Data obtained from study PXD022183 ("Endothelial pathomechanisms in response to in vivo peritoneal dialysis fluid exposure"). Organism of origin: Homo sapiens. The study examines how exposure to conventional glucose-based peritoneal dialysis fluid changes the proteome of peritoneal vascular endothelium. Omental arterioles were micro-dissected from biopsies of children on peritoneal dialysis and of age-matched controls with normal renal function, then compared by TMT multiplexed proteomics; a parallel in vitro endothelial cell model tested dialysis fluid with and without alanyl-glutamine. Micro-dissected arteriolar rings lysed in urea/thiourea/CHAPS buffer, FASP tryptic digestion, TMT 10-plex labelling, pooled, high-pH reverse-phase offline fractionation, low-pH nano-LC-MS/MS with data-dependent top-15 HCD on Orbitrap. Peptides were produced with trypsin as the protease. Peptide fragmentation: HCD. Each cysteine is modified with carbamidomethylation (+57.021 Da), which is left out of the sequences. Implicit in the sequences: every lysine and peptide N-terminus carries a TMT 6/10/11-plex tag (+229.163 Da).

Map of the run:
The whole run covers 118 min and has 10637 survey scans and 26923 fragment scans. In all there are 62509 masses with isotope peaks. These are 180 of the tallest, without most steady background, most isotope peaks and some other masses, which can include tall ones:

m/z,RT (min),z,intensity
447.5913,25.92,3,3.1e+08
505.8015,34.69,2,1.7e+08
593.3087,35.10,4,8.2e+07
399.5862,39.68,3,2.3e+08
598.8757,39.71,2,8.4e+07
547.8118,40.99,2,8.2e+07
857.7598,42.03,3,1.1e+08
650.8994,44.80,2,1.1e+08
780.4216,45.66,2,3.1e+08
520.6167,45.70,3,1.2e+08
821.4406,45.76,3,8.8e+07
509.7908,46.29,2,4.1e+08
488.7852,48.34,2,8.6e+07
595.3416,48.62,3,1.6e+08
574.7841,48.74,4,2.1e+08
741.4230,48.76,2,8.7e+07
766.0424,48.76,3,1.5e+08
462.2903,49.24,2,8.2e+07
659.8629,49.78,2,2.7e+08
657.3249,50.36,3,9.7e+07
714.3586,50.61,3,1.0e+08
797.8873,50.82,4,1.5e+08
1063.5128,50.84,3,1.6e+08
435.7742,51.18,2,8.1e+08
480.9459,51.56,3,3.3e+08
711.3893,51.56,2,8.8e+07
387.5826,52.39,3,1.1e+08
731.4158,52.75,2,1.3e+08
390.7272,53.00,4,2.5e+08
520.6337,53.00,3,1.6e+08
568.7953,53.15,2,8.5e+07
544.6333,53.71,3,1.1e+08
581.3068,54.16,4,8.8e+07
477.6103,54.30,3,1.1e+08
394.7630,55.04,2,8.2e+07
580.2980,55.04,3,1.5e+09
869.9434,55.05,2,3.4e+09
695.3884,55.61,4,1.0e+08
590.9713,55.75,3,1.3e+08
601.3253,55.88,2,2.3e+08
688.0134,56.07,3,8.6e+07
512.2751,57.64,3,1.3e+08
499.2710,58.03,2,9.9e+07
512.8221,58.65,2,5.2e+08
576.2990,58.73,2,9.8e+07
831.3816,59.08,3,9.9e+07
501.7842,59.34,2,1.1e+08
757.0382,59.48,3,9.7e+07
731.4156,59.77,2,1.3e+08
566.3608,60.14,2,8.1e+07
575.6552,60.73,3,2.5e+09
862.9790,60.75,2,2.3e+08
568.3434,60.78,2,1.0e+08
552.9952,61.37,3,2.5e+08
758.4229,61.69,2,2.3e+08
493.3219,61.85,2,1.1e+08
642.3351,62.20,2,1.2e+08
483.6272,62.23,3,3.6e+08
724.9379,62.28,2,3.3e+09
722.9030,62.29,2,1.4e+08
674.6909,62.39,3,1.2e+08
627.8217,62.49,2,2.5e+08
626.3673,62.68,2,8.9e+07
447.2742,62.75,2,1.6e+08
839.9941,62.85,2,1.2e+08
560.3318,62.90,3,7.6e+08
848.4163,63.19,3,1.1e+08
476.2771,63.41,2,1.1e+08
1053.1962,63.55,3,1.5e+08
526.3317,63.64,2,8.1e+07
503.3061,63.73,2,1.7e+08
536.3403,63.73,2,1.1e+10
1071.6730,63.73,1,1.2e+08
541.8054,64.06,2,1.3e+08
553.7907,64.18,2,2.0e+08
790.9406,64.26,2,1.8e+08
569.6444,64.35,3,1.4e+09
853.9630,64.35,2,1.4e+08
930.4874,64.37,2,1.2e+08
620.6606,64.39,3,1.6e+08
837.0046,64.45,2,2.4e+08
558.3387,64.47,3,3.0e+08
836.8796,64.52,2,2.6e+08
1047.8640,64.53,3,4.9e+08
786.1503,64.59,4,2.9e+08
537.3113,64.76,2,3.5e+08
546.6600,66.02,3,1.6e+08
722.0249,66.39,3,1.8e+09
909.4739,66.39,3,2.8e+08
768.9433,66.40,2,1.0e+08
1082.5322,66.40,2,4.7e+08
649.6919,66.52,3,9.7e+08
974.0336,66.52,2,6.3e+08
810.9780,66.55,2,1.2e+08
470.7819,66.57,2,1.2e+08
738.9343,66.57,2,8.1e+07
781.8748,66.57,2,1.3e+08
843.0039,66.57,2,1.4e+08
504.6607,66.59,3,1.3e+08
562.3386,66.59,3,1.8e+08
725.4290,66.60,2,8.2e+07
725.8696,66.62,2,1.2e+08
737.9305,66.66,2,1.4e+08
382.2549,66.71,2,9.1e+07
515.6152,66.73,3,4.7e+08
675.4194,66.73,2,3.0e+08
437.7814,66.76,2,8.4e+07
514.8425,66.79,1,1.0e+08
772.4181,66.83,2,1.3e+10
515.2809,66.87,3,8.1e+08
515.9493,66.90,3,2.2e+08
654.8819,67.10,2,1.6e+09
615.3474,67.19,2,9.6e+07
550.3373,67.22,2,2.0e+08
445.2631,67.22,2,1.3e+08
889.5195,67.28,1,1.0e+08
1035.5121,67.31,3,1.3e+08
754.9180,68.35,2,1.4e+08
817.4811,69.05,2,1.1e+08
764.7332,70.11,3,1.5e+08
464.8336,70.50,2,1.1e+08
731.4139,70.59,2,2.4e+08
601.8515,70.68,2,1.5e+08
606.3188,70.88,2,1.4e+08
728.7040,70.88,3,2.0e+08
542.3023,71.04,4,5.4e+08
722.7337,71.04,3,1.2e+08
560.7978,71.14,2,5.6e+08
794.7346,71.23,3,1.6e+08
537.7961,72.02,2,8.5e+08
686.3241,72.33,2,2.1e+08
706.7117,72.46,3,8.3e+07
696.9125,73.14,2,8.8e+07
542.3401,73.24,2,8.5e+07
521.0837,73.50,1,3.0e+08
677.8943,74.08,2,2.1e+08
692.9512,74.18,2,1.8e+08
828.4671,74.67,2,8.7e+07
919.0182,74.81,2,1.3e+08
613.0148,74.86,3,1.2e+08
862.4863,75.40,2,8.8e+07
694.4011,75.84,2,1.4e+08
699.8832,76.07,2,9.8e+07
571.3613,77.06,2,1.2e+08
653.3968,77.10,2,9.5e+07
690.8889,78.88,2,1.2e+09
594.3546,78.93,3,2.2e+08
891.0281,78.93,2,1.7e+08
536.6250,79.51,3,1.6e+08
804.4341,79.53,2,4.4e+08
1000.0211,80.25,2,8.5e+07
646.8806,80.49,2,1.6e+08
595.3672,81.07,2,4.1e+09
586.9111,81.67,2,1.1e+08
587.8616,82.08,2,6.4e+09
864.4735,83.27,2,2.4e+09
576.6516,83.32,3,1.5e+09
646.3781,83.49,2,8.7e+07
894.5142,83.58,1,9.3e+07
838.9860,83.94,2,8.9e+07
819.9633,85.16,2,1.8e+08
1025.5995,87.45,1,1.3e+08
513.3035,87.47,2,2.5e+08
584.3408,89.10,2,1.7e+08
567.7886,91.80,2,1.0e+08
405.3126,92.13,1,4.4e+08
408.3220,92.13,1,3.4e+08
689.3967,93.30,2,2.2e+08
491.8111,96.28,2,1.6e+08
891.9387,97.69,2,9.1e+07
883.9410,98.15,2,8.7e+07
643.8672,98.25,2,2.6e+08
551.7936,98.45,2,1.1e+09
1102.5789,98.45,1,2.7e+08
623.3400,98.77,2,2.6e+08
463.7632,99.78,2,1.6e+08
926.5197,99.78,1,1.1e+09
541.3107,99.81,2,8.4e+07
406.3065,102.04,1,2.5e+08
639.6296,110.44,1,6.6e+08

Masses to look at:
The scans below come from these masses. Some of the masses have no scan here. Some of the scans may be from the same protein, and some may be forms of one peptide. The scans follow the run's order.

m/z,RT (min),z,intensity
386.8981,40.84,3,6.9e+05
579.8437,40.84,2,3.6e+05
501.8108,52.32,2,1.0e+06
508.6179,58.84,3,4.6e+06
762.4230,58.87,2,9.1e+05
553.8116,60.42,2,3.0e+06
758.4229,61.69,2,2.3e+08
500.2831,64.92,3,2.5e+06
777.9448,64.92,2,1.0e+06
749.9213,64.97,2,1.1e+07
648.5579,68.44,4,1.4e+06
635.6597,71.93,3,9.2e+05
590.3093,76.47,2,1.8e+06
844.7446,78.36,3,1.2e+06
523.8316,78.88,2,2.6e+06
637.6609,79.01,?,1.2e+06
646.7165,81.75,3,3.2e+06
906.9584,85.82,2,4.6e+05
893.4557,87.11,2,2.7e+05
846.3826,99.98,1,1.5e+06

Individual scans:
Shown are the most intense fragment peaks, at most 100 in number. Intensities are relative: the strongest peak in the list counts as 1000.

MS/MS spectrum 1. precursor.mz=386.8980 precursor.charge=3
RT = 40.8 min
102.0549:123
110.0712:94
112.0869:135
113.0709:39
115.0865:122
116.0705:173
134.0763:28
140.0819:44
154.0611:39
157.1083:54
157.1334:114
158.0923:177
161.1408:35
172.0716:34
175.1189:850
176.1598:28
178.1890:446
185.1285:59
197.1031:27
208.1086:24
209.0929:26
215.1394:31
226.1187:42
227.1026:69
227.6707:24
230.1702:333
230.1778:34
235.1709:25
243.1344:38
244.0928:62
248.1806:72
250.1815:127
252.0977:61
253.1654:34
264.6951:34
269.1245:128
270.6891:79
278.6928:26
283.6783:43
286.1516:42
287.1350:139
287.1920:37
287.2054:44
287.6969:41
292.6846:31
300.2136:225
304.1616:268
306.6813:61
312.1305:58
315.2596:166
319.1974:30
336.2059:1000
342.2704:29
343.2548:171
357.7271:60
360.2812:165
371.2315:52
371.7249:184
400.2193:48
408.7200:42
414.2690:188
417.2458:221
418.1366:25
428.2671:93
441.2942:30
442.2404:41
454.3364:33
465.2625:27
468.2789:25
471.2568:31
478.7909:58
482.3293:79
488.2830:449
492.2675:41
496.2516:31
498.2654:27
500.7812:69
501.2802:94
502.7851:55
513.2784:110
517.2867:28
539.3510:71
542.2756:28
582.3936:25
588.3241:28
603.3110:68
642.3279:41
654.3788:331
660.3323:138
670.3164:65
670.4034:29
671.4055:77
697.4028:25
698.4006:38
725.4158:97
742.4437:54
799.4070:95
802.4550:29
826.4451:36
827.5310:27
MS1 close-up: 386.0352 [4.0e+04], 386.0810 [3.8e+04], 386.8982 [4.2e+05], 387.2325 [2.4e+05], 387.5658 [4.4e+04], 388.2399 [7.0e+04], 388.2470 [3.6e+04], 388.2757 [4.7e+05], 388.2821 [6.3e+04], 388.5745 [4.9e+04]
Sequences that fit:
1. IRGDALER [99%]
Protein: Microfibril-associated glycoprotein 4 (MFAP4, P55083)
Interpreted peaks:
  175.1189 y1+
  304.1616 y2+
  417.2458 y3+
  488.2830 y4+
  603.3110 y5+
  660.3323 y6+
  408.7200 y7++
  343.2548 b1+
  250.1815 b2++
  278.6928 b3++
  671.4055 b4+
  336.2059 b4++
  742.4437 b5+
  371.7249 b5++
  428.2671 b6++
  157.1083 y1-H2O+
  158.0923 y1-NH3+
  286.1516 y2-H2O+
  287.1350 y2-NH3+
  400.2193 y3-NH3+
  471.2568 y4-NH3+
  642.3279 y6-H2O+
  799.4070 y7-NH3+
  482.3293 b2-NH3+
  539.3510 b3-NH3+
  654.3788 b4-NH3+
  725.4158 b5-NH3+
  315.2596 a1+
  157.1334 AL-CO internal
  185.1285 AL internal
  215.1394 LE-CO internal
  243.1344 LE internal
  244.0928 GDA internal
  102.0549 Imm-E
  112.0869 Imm-R-NH3
  230.1702 intact tag

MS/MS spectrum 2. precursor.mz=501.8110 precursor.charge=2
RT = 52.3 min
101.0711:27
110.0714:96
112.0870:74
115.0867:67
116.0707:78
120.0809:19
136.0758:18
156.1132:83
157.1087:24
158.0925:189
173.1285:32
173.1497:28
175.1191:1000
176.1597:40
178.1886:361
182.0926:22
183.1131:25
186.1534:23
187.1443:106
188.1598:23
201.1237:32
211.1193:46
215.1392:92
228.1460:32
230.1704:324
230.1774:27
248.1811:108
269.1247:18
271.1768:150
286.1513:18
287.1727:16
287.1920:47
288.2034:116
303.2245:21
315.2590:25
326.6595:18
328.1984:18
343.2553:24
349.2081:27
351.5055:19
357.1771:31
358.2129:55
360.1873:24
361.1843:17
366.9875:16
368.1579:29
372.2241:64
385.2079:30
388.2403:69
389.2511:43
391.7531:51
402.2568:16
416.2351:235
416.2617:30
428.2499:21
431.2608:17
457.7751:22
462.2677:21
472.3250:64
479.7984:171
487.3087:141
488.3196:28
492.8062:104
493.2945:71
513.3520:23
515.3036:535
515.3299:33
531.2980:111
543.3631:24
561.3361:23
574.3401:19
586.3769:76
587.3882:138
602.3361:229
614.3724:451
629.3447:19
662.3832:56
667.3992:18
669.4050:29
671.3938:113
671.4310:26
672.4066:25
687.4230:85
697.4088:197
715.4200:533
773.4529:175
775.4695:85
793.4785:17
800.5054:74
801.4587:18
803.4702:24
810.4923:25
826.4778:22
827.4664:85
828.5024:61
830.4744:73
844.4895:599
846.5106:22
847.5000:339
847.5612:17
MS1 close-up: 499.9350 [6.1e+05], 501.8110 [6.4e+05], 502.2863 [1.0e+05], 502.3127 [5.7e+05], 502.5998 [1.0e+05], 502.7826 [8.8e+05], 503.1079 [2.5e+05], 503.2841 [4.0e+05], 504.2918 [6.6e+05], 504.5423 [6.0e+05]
Sequences that fit:
1. GEVVTIR [50%]
2. GEVVTLR [50%]
Protein: A disintegrin and metalloproteinase with thrombospondin motifs 13 (ADAMTS13, Q76LX8) (or a close relative)
Interpreted peaks (best match):
  175.1191 y1+
  288.2034 y2+
  389.2511 y3+
  488.3196 y4+
  587.3882 y5+
  287.1920 b1+
  416.2351 b2+
  515.3036 b3+
  614.3724 b4+
  715.4200 b5+
  828.5024 b6+
  157.1087 y1-H2O+
  158.0925 y1-NH3+
  271.1768 y2-NH3+
  372.2241 y3-NH3+
  697.4088 b5-H2O+
  810.4923 b6-H2O+
  388.2403 a2+
  487.3087 a3+
  586.3769 a4+
  687.4230 a5+
  800.5054 a6+
  492.8062 prec-H2O++
  493.2945 prec-NH3++
  173.1285 VT-CO internal
  183.1131 VT-H2O internal
  187.1443 TI-CO internal
  201.1237 VT internal
  215.1392 TI internal
  112.0870 Imm-R-NH3
  230.1704 intact tag

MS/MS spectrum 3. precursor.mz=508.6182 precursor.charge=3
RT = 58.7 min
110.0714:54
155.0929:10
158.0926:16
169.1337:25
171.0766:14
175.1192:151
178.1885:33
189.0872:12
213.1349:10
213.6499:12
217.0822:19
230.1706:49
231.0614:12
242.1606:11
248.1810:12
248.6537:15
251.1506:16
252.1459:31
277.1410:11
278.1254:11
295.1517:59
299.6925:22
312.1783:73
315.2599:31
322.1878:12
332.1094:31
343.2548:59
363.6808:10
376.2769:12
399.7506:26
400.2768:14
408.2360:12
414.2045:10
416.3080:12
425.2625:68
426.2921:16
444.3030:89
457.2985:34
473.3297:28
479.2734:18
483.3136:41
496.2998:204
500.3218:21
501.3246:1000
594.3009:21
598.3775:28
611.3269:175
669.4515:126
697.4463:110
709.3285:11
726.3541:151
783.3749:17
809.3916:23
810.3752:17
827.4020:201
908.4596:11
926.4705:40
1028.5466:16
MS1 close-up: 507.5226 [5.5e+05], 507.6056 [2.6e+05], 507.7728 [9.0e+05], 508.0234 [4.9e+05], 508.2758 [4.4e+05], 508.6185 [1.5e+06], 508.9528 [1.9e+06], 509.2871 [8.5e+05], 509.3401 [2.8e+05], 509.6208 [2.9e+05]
Sequences that fit:
1. LTGPVTDDALHR [99%]
Protein: Ras-interacting protein 1 (RASIP1, Q5U651)
Interpreted peaks:
  175.1192 y1+
  312.1783 y2+
  425.2625 y3+
  213.1349 y3++
  496.2998 y4+
  248.6537 y4++
  611.3269 y5+
  726.3541 y6+
  363.6808 y6++
  827.4020 y7+
  414.2045 y7++
  926.4705 y8+
  343.2548 b1+
  444.3030 b2+
  501.3246 b3+
  598.3775 b4+
  697.4463 b5+
  1028.5466 b8+
  158.0926 y1-NH3+
  295.1517 y2-NH3+
  408.2360 y3-NH3+
  479.2734 y4-NH3+
  594.3009 y5-NH3+
  709.3285 y6-NH3+
  809.3916 y7-H2O+
  810.3752 y7-NH3+
  908.4596 y8-H2O+
  426.2921 b2-H2O+
  483.3136 b3-H2O+
  315.2599 a1+
  416.3080 a2+
  473.3297 a3+
  669.4515 a5+
  189.0872 TD-CO internal
  217.0822 TD internal
  231.0614 DD internal
  251.1506 LH internal
  322.1878 ALH internal
  332.1094 TDD internal
  110.0714 Imm-H
  230.1706 intact tag

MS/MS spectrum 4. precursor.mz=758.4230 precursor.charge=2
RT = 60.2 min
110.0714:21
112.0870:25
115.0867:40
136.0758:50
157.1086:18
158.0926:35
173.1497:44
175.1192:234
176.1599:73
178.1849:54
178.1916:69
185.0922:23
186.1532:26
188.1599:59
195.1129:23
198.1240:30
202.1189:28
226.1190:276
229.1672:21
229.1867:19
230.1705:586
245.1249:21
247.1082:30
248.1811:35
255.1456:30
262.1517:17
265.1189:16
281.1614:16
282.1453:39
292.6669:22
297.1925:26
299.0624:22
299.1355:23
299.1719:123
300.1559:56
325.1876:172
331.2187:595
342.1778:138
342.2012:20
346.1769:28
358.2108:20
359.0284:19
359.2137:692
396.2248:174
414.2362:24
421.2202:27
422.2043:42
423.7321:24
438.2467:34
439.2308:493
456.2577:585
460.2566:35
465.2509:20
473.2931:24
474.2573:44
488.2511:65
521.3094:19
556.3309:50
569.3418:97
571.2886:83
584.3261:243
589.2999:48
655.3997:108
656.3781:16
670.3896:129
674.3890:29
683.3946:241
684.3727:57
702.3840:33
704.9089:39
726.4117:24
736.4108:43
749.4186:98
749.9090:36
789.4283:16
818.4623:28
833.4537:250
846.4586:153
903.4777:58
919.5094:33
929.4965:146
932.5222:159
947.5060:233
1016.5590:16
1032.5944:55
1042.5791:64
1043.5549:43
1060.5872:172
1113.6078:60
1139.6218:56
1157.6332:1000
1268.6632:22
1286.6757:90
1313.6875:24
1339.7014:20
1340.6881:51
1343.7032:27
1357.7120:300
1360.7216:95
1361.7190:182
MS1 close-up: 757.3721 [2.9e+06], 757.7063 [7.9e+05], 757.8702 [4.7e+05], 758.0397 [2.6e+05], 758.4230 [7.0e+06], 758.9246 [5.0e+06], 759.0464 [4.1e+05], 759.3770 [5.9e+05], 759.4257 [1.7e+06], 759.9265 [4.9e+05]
Sequences that fit:
1. EPQVYTLPPSR [99%]
Protein: Immunoglobulin heavy constant gamma 3 (IGHG3, P01860) (or a close relative)
Interpreted peaks:
  175.1192 y1+
  262.1517 y2+
  569.3418 y5+
  670.3896 y6+
  833.4537 y7+
  932.5222 y8+
  359.2137 b1+
  584.3261 b3+
  683.3946 b4+
  846.4586 b5+
  947.5060 b6+
  1060.5872 b7+
  1157.6332 b8+
  157.1086 y1-H2O+
  158.0926 y1-NH3+
  245.1249 y2-NH3+
  342.1778 y3-NH3+
  438.2467 y4-H2O+
  439.2308 y4-NH3+
  929.4965 b6-H2O+
  1042.5791 b7-H2O+
  1043.5549 b7-NH3+
  331.2187 a1+
  556.3309 a3+
  655.3997 a4+
  818.4623 a5+
  919.5094 a6+
  1032.5944 a7+
  749.4186 prec-H2O++
  749.9090 prec-NH3++
  185.0922 PS internal
  195.1129 PP internal
  198.1240 PQ-CO internal
  226.1190 PQ internal
  247.1082 YT-H2O internal
  265.1189 YT internal
  282.1453 PPS internal
  325.1876 PQV internal
  488.2511 PQVY internal
  589.2999 PQVYT internal
  702.3840 PQVYTL internal
  112.0870 Imm-R-NH3
  136.0758 Imm-Y
  230.1705 intact tag

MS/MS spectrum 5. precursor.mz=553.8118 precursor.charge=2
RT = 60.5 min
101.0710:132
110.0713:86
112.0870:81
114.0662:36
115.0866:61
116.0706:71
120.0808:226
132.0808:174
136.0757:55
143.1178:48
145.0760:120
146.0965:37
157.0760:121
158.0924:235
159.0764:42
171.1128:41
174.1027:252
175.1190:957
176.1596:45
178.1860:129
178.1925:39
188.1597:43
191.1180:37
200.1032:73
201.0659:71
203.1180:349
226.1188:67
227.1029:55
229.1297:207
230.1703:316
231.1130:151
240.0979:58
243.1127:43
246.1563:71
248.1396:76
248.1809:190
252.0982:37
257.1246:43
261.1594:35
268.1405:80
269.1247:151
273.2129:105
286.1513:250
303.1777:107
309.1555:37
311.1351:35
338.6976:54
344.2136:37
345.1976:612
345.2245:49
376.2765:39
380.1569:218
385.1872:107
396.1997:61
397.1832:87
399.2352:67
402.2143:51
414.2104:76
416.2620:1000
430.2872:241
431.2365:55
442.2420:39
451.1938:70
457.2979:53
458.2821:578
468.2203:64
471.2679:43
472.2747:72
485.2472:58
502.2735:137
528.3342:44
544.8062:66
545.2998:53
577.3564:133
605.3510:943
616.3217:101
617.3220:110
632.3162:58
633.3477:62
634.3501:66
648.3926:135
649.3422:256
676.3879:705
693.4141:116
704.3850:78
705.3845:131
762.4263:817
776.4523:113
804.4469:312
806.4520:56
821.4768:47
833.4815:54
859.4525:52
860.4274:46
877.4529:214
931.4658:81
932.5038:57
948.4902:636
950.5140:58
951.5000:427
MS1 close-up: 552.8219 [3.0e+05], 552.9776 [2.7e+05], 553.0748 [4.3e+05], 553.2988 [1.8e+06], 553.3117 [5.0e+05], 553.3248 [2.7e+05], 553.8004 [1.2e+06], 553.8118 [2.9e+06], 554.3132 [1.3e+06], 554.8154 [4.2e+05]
Sequences that fit:
1. DIFAQQR [99%]
Protein: Rho GTPase-activating protein 18 (ARHGAP18, Q8N392)
Interpreted peaks:
  175.1190 y1+
  303.1777 y2+
  431.2365 y3+
  502.2735 y4+
  649.3422 y5+
  762.4263 y6+
  345.1976 b1+
  458.2821 b2+
  605.3510 b3+
  676.3879 b4+
  804.4469 b5+
  932.5038 b6+
  158.0924 y1-NH3+
  286.1513 y2-NH3+
  414.2104 y3-NH3+
  485.2472 y4-NH3+
  632.3162 y5-NH3+
  430.2872 a2+
  577.3564 a3+
  648.3926 a4+
  776.4523 a5+
  544.8062 prec-H2O++
  545.2998 prec-NH3++
  200.1032 AQ internal
  229.1297 QQ-CO internal
  257.1246 QQ internal
  261.1594 IF internal
  101.0710 Imm-Q
  112.0870 Imm-R-NH3
  120.0808 Imm-F
  230.1703 intact tag

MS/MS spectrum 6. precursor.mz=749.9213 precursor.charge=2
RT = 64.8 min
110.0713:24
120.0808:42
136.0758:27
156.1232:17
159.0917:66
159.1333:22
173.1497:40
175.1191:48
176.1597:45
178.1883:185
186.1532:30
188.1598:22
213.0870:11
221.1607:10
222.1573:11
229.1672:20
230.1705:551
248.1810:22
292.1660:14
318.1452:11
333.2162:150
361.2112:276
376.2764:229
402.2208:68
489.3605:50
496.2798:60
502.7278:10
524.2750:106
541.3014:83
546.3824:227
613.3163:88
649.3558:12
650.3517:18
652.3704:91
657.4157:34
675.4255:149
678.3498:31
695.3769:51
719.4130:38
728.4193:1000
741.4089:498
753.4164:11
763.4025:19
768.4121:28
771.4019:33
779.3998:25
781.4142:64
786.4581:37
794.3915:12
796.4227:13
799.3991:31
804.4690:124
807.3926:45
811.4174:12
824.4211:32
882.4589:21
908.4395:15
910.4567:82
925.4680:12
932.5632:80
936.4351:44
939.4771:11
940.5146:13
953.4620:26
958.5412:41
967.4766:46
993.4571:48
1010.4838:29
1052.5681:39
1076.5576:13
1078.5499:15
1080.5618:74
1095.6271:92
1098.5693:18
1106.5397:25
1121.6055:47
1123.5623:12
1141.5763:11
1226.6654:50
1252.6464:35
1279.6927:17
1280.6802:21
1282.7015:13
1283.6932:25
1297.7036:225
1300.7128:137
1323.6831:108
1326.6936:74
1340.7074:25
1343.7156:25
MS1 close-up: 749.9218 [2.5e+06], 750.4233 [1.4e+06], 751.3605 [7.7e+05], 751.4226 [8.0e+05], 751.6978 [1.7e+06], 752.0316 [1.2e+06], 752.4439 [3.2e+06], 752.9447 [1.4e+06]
Sequences that fit:
1. CYLASEGLK [90%]
Protein: C-type lectin domain family 3 member A (CLEC3A, O75596)
Interpreted peaks:
  376.2764 y1+
  489.3605 y2+
  546.3824 y3+
  675.4255 y4+
  824.4211 b5+
  953.4620 b6+
  1010.4838 b7+
  1123.5623 b8+
  657.4157 y4-H2O+
  796.4227 a5+
  925.4680 a6+
  741.4089 prec-NH3++
  136.0758 Imm-Y
  230.1705 intact tag

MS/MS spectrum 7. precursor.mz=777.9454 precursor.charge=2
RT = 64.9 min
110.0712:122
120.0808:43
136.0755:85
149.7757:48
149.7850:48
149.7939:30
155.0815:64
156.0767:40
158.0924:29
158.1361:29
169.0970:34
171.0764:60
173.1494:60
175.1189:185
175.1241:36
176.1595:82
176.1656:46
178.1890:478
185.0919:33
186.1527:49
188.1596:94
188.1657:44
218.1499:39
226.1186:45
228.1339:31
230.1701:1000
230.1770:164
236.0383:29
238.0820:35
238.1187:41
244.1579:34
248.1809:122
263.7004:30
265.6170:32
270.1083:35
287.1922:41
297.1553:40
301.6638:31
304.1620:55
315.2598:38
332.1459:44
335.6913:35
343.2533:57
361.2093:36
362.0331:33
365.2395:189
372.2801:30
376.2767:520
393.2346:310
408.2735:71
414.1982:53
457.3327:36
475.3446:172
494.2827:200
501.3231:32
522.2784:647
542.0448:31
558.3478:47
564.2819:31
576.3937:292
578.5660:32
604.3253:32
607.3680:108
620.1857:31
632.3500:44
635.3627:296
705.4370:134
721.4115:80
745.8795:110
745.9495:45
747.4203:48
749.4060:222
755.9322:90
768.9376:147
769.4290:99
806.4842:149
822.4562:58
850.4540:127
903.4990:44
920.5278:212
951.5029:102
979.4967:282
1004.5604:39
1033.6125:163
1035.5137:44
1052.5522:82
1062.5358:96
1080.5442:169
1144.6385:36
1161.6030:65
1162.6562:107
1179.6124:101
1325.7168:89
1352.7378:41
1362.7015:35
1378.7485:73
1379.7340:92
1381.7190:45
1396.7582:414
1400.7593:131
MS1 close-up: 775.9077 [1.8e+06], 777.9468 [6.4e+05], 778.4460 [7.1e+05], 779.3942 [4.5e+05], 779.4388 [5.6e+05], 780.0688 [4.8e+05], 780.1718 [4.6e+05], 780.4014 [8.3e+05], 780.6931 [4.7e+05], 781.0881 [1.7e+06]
Sequences that fit:
1. YELNTETVK [99%]
Protein: Myocilin (MYOC, Q99972)
Interpreted peaks:
  376.2767 y1+
  475.3446 y2+
  576.3937 y3+
  705.4370 y4+
  806.4842 y5+
  920.5278 y6+
  1033.6125 y7+
  1162.6562 y8+
  393.2346 b1+
  522.2784 b2+
  635.3627 b3+
  749.4060 b4+
  850.4540 b5+
  979.4967 b6+
  1080.5442 b7+
  1179.6124 b8+
  457.3327 y2-H2O+
  903.4990 y6-NH3+
  1144.6385 y8-H2O+
  1062.5358 b7-H2O+
  1161.6030 b8-H2O+
  365.2395 a1+
  494.2827 a2+
  607.3680 a3+
  721.4115 a4+
  822.4562 a5+
  951.5029 a6+
  1052.5522 a7+
  768.9376 prec-H2O++
  769.4290 prec-NH3++
  228.1339 LN internal
  332.1459 TET internal
  136.0755 Imm-Y
  230.1701 intact tag

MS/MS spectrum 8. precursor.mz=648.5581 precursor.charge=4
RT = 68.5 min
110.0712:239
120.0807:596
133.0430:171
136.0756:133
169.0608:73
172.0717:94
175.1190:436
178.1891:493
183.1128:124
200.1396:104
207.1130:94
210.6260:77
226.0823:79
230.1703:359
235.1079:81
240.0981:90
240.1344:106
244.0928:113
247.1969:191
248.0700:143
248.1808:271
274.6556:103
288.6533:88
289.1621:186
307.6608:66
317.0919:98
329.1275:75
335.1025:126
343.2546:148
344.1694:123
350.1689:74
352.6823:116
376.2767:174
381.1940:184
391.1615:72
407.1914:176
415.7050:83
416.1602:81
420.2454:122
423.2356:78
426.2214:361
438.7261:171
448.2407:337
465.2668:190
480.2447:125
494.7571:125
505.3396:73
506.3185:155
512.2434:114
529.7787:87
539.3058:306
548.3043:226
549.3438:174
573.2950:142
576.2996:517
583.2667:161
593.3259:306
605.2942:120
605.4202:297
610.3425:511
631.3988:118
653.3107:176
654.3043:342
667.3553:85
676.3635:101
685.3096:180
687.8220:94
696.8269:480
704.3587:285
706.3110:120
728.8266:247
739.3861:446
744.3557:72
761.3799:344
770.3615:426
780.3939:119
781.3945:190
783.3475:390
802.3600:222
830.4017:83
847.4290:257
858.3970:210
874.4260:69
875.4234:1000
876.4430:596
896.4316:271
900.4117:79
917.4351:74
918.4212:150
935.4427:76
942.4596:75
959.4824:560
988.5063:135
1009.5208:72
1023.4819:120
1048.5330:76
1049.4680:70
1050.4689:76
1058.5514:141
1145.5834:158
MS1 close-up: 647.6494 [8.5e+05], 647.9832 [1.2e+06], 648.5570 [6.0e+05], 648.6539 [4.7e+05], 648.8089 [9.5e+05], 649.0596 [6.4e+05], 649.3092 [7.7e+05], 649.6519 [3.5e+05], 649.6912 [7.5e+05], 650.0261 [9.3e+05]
Sequences that fit:
1. W[+31.9898]QQGNIFSCSVM[+15.9949]HEALHNR [90%]
Protein: Immunoglobulin heavy constant gamma 3 (IGHG3, P01860)
Interpreted peaks:
  175.1190 y1+
  289.1621 y2+
  426.2214 y3+
  539.3058 y4+
  610.3425 y5+
  739.3861 y6+
  876.4430 y7+
  438.7261 y7++
  1023.4819 y8+
  512.2434 y8++
  605.2942 y10++
  685.3096 y11++
  728.8266 y12++
  802.3600 y13++
  448.2407 b1+
  576.2996 b2+
  704.3587 b3+
  761.3799 b4+
  875.4234 b5+
  988.5063 b6+
  959.4824 y8-CH4SO+
  480.2447 y8-CH4SO++
  1058.5514 y9-CH4SO+
  1145.5834 y10-CH4SO+
  573.2950 y10-CH4SO++
  653.3107 y11-CH4SO++
  696.8269 y12-CH4SO++
  770.3615 y13-CH4SO++
  744.3557 b4-NH3+
  858.3970 b5-NH3+
  420.2454 a1+
  548.3043 a2+
  676.3635 a3+
  847.4290 a5+
  172.0717 GN internal
  207.1130 FS-CO internal
  235.1079 FS internal
  248.0700 SC internal
  317.0919 SCS-H2O internal
  335.1025 SCS internal
  110.0712 Imm-H
  120.0807 Imm-F
  133.0430 Imm-C(cam)
  230.1703 intact tag

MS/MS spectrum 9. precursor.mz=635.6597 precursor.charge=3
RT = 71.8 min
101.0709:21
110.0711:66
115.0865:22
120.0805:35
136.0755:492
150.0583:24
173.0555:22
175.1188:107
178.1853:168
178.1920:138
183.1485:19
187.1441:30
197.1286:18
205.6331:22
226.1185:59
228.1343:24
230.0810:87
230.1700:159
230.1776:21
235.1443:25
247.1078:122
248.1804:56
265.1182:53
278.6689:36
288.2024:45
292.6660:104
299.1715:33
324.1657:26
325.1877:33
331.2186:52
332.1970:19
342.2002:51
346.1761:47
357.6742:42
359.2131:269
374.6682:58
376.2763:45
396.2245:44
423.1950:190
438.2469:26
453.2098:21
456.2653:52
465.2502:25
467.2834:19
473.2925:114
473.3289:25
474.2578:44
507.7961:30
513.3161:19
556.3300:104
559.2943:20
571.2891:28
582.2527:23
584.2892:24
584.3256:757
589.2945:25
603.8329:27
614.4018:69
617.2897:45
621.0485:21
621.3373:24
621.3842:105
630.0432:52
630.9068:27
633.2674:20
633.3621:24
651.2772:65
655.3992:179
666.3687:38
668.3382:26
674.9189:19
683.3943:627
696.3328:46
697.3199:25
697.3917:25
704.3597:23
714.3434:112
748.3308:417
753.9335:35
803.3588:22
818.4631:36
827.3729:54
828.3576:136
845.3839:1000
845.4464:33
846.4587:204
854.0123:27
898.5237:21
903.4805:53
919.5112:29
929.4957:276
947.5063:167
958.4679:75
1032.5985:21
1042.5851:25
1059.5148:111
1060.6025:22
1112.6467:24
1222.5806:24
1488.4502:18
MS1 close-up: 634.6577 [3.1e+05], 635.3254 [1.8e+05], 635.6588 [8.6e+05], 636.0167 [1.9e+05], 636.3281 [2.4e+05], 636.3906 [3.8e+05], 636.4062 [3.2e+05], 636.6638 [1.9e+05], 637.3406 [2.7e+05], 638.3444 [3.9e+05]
Relative to scan 4, the neutral mass is about 389.13 Da heavier. Shared peaks include that scan's b1+, b3+, b4+, b5+ and b6+. Shifted by that mass: that scan's y2+ to 651.2772 (y5+ here), y5+ to 958.4679 (y8+ here), y6+ to 1059.5148 (y9+ here), y7+ to 1222.5806 (y10+ here).
Sequences that fit:
1. EPQVYTLPPSREEM [99%]
Protein: Immunoglobulin heavy constant gamma 3 (IGHG3, P01860) (or a close relative)
Interpreted peaks:
  150.0583 y1+
  651.2772 y5+
  748.3308 y6+
  374.6682 y6++
  845.3839 y7+
  423.1950 y7++
  958.4679 y8+
  1059.5148 y9+
  1222.5806 y10+
  359.2131 b1+
  456.2653 b2+
  584.3256 b3+
  683.3943 b4+
  846.4587 b5+
  947.5063 b6+
  633.2674 y5-H2O+
  827.3729 y7-H2O+
  828.3576 y7-NH3+
  666.3687 b4-NH3+
  929.4957 b6-H2O+
  1042.5851 b7-H2O+
  331.2186 a1+
  556.3300 a3+
  655.3992 a4+
  818.4631 a5+
  919.5112 a6+
  226.1185 PQ internal
  228.1343 QV internal
  247.1078 YT-H2O internal
  265.1182 YT internal
  325.1877 PQV internal
  438.2469 PPSR internal
  696.3328 PPSREE internal
  101.0709 Imm-Q
  136.0755 Imm-Y
  230.1700 intact tag

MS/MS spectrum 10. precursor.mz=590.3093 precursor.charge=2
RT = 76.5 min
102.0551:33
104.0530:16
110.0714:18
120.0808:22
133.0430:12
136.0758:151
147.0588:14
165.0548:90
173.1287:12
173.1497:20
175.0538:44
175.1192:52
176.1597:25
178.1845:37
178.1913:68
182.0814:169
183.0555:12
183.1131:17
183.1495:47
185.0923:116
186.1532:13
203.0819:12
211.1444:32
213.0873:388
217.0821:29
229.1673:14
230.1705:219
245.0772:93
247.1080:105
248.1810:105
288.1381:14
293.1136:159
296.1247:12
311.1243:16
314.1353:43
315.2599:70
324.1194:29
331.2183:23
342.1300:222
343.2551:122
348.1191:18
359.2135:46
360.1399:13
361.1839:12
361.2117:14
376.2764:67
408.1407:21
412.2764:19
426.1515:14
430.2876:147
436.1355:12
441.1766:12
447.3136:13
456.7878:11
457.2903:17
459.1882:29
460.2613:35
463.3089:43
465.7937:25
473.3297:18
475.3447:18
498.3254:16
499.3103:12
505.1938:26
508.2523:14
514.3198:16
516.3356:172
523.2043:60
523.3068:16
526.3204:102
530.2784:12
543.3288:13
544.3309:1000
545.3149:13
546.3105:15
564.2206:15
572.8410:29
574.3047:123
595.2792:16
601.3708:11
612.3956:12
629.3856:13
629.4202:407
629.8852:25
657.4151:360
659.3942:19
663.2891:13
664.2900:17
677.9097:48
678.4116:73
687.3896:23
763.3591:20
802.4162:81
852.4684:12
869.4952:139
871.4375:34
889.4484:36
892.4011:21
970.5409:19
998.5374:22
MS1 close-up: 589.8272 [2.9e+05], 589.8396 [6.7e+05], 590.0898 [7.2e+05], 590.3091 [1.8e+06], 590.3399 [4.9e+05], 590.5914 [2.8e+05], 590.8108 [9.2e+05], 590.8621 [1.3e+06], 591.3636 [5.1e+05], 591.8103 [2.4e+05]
Sequences that fit:
1. ISNIPDEY [99%]
Protein: Lumican (LUM, P51884)
Interpreted peaks:
  182.0814 y1+
  311.1243 y2+
  426.1515 y3+
  523.2043 y4+
  343.2551 b1+
  430.2876 b2+
  544.3309 b3+
  657.4151 b4+
  869.4952 b6+
  998.5374 b7+
  293.1136 y2-H2O+
  408.1407 y3-H2O+
  505.1938 y4-H2O+
  412.2764 b2-H2O+
  526.3204 b3-H2O+
  852.4684 b6-NH3+
  315.2599 a1+
  516.3356 a3+
  629.4202 a4+
  970.5409 a7+
  183.1495 IP-CO internal
  185.0923 PD-CO internal
  211.1444 IP internal
  213.0873 PD internal
  217.0821 DE-CO internal
  245.0772 DE internal
  324.1194 PDE-H2O internal
  342.1300 PDE internal
  102.0551 Imm-E
  136.0758 Imm-Y
  230.1705 intact tag

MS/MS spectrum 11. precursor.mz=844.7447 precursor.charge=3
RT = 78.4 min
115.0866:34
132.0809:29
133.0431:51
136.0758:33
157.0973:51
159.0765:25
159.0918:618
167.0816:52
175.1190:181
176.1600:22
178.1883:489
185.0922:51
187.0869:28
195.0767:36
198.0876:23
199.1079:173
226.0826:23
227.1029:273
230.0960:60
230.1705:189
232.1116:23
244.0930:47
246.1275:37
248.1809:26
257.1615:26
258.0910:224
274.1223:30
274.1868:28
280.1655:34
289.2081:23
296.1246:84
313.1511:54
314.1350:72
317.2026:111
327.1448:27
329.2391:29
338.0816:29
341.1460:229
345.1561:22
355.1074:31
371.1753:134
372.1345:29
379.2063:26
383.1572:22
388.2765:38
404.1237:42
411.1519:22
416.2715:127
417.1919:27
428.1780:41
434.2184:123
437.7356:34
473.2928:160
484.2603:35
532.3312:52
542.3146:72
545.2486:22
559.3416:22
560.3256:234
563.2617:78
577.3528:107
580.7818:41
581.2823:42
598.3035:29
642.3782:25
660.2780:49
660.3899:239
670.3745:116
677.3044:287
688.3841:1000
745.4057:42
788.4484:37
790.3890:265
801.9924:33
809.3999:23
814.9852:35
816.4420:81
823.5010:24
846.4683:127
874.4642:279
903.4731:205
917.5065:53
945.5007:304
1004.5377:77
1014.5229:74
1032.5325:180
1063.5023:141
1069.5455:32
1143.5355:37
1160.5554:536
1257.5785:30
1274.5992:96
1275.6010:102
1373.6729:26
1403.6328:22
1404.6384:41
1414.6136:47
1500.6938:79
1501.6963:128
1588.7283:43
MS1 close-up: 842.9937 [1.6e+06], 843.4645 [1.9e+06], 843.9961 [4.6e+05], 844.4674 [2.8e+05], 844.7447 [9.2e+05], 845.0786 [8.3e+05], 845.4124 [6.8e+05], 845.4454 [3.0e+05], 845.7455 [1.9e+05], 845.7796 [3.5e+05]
Sequences that fit:
1. SVGSQWASPENPCLINECVR [99%]
Protein: von Willebrand factor (VWF, P04275)
Interpreted peaks:
  175.1190 y1+
  274.1868 y2+
  434.2184 y3+
  563.2617 y4+
  677.3044 y5+
  790.3890 y6+
  903.4731 y7+
  1063.5023 y8+
  1160.5554 y9+
  580.7818 y9++
  1274.5992 y10+
  1403.6328 y11+
  1500.6938 y12+
  317.2026 b1+
  416.2715 b2+
  473.2928 b3+
  560.3256 b4+
  688.3841 b5+
  874.4642 b6+
  945.5007 b7+
  1032.5325 b8+
  257.1615 y2-NH3+
  417.1919 y3-NH3+
  545.2486 y4-H2O+
  660.2780 y5-NH3+
  1143.5355 y9-NH3+
  1257.5785 y10-NH3+
  542.3146 b4-H2O+
  670.3745 b5-H2O+
  1014.5229 b8-H2O+
  289.2081 a1+
  388.2765 a2+
  532.3312 a4+
  660.3899 a5+
  846.4683 a6+
  917.5065 a7+
  1004.5377 a8+
  157.0973 VG internal
  159.0765 AS internal
  167.0816 SP-H2O internal
  185.0922 SP internal
  199.1079 PE-CO internal
  226.0826 EN-H2O internal
  227.1029 PE internal
  230.0960 PC-CO internal
  244.0930 EN internal
  246.1275 CL-CO internal
  258.0910 PC internal
  274.1223 CL internal
  296.1246 SPE-H2O internal
  314.1350 SPE internal
  327.1448 WAS-H2O internal
  341.1460 PEN internal
  345.1561 WAS internal
  371.1753 PCL internal
  372.1345 NPC internal
  404.1237 NEC internal
  428.1780 SPEN internal
  484.2603 PCLI internal
  598.3035 PCLIN internal
  133.0431 Imm-C(cam)
  159.0918 Imm-W
  230.1705 intact tag
  581.2823 y9++ M+1
  1275.6010 y10+ M+1
  1501.6963 y12+ M+1

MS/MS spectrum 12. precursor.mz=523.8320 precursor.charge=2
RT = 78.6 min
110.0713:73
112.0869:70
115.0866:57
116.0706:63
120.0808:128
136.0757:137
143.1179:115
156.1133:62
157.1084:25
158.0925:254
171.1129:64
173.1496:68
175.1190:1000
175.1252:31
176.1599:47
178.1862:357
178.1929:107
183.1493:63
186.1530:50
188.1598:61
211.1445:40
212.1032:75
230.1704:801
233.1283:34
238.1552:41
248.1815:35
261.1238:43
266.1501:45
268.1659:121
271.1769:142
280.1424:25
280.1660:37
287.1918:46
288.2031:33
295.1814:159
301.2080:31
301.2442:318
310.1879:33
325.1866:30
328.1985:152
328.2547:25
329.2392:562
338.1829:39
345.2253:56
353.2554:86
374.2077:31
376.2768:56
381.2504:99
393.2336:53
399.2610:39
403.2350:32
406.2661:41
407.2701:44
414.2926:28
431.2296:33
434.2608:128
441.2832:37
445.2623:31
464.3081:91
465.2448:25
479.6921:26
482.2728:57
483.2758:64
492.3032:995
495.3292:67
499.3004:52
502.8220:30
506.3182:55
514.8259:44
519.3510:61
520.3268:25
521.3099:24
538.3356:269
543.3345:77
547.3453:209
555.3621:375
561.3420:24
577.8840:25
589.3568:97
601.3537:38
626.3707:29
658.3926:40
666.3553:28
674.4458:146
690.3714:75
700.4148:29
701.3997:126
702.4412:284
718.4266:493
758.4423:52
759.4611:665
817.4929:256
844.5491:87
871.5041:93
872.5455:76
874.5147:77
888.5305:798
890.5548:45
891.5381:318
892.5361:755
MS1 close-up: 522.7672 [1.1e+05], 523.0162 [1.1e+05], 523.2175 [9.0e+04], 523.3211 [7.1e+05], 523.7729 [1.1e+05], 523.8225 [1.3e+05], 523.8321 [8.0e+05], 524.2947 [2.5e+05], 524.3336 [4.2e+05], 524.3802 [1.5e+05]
Sequences that fit:
1. VYPLGLR [98%]
Protein: 1-phosphatidylinositol 4,5-bisphosphate phosphodiesterase delta-3 (PLCD3, Q8N3E9)
Interpreted peaks:
  175.1190 y1+
  288.2031 y2+
  345.2253 y3+
  555.3621 y5+
  718.4266 y6+
  329.2392 b1+
  492.3032 b2+
  589.3568 b3+
  702.4412 b4+
  759.4611 b5+
  872.5455 b6+
  157.1084 y1-H2O+
  158.0925 y1-NH3+
  271.1769 y2-NH3+
  328.1985 y3-NH3+
  441.2832 y4-NH3+
  538.3356 y5-NH3+
  701.3997 y6-NH3+
  301.2442 a1+
  464.3081 a2+
  674.4458 a4+
  844.5491 a6+
  514.8259 prec-H2O++
  143.1179 LG-CO internal
  171.1129 LG internal
  183.1493 PL-CO internal
  211.1445 PL internal
  233.1283 YP-CO internal
  261.1238 YP internal
  268.1659 PLG internal
  374.2077 YPL internal
  381.2504 PLGL internal
  431.2296 YPLG internal
  112.0869 Imm-R-NH3
  136.0757 Imm-Y
  230.1704 intact tag

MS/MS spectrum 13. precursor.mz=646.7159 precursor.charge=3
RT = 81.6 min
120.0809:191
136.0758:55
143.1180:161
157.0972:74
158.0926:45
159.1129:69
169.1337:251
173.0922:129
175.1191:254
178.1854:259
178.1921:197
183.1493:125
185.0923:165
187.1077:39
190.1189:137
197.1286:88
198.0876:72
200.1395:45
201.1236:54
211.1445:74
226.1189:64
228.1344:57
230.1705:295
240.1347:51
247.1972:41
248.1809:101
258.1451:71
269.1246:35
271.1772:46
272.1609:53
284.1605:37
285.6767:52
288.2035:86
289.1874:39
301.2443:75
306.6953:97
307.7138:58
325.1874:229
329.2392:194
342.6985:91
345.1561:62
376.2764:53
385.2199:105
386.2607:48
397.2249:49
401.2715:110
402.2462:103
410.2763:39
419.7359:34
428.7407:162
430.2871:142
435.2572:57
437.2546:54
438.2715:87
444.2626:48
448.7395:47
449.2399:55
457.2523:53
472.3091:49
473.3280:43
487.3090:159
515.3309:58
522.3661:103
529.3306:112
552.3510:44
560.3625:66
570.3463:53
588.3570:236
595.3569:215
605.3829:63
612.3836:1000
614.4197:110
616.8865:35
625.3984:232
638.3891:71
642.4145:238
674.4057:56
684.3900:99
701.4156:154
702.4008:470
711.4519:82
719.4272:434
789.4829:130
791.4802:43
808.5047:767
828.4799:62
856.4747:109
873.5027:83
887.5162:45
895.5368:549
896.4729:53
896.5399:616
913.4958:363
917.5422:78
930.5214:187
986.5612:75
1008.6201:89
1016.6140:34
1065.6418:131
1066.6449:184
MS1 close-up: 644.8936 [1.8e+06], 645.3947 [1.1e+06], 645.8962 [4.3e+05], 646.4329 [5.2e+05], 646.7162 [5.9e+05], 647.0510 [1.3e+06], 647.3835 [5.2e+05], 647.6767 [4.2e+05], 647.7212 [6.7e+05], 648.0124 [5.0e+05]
Sequences that fit: no reliable match

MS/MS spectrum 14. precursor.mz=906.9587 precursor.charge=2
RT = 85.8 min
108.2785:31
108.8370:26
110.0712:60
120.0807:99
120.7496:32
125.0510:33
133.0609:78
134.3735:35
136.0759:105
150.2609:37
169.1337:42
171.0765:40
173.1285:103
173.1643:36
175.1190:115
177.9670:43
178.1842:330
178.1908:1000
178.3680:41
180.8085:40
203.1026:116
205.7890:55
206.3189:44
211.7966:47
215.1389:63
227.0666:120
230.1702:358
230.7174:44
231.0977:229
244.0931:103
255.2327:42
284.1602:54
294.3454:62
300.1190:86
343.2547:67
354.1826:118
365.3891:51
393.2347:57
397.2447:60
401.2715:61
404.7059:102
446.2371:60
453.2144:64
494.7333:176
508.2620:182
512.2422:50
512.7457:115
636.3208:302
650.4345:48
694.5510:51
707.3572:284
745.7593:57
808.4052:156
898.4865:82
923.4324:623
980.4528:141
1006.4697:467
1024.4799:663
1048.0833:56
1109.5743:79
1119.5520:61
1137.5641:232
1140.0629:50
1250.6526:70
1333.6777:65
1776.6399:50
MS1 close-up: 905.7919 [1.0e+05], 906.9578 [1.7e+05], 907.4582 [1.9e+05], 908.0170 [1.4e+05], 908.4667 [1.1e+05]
Sequences that fit:
1. YDQATDTILTVTEN [99%]
Protein: Talin-1 (TLN1, Q9Y490)
Interpreted peaks:
  133.0609 y1+
  393.2347 b1+
  508.2620 b2+
  636.3208 b3+
  707.3572 b4+
  808.4052 b5+
  923.4324 b6+
  1024.4799 b7+
  1137.5641 b8+
  1250.6526 b9+
  244.0931 y2-H2O+
  1006.4697 b7-H2O+
  1119.5520 b8-H2O+
  1333.6777 b10-H2O+
  1109.5743 a8+
  203.1026 TE-CO internal
  215.1389 TI internal
  231.0977 TE internal
  136.0759 Imm-Y
  230.1702 intact tag

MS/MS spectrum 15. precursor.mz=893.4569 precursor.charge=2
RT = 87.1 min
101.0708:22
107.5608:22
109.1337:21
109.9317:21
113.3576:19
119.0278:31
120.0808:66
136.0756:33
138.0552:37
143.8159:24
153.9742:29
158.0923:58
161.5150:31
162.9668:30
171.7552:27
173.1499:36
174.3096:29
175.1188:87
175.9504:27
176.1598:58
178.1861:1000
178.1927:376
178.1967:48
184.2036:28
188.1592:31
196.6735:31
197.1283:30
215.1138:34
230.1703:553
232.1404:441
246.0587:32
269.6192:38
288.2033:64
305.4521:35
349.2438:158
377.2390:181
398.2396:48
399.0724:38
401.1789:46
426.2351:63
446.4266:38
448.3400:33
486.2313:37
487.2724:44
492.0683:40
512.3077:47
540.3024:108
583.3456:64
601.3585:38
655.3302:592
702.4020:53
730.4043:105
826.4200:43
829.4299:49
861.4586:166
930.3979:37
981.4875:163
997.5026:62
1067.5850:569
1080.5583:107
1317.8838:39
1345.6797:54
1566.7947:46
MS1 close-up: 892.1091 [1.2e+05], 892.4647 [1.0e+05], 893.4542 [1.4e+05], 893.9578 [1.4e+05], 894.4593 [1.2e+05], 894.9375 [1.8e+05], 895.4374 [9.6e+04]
Sequences that fit:
1. FYDPTAGVVM[+15.9949]LDGR [99%]
Protein: Mitochondrial potassium channel ATP-binding subunit (ABCB8, Q9NUT2)
Interpreted peaks:
  175.1188 y1+
  232.1404 y2+
  377.2390 b1+
  540.3024 b2+
  655.3302 b3+
  981.4875 b7+
  1080.5583 b8+
  158.0923 y1-NH3+
  215.1138 y2-NH3+
  1067.5850 y11-CH4SO+
  1345.6797 y13-CH4SO+
  349.2438 a1+
  512.3077 a2+
  861.4586 prec-CH4SO++
  426.2351 PTAGV internal
  120.0808 Imm-F
  136.0756 Imm-Y
  230.1703 intact tag

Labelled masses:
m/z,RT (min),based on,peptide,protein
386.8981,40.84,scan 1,IRGDALER,MFAP4
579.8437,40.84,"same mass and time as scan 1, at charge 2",IRGDALER,MFAP4
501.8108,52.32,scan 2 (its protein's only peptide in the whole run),GEVVTIR (I or L uncertain),ADAMTS13 (or a close relative) (rests on one peptide)
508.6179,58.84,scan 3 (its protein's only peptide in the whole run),LTGPVTDDALHR,RASIP1 (rests on one peptide)
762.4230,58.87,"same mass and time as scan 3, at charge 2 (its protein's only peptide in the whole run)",LTGPVTDDALHR,RASIP1 (rests on one peptide)
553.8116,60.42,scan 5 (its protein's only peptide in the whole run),DIFAQQR,ARHGAP18 (rests on one peptide)
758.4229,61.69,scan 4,EPQVYTLPPSR,IGHG3 (or a close relative)
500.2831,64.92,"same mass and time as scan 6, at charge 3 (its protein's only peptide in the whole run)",CYLASEGLK,CLEC3A (rests on one peptide)
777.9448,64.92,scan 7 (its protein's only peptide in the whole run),YELNTETVK,MYOC (rests on one peptide)
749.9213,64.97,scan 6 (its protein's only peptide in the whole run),CYLASEGLK,CLEC3A (rests on one peptide)
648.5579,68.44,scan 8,W[+31.9898]QQGNIFSCSVM[+15.9949]HEALHNR,IGHG3
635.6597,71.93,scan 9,EPQVYTLPPSREEM,IGHG3 (or a close relative)
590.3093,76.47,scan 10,ISNIPDEY,LUM
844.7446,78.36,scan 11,SVGSQWASPENPCLINECVR,VWF
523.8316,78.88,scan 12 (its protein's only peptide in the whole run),VYPLGLR,PLCD3 (rests on one peptide)
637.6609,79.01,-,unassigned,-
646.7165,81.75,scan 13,unassigned,-
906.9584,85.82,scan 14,YDQATDTILTVTEN,TLN1
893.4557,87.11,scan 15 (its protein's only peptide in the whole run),FYDPTAGVVM[+15.9949]LDGR,ABCB8 (rests on one peptide)
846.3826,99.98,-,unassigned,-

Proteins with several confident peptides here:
- Scans 4, 8 and 9: 3 peptides of Immunoglobulin heavy constant gamma 3 (IGHG3, P01860). These scans cover residues 275-288 and 347-365 of its 446 residues. 2 of the peptides could also come from a close relative.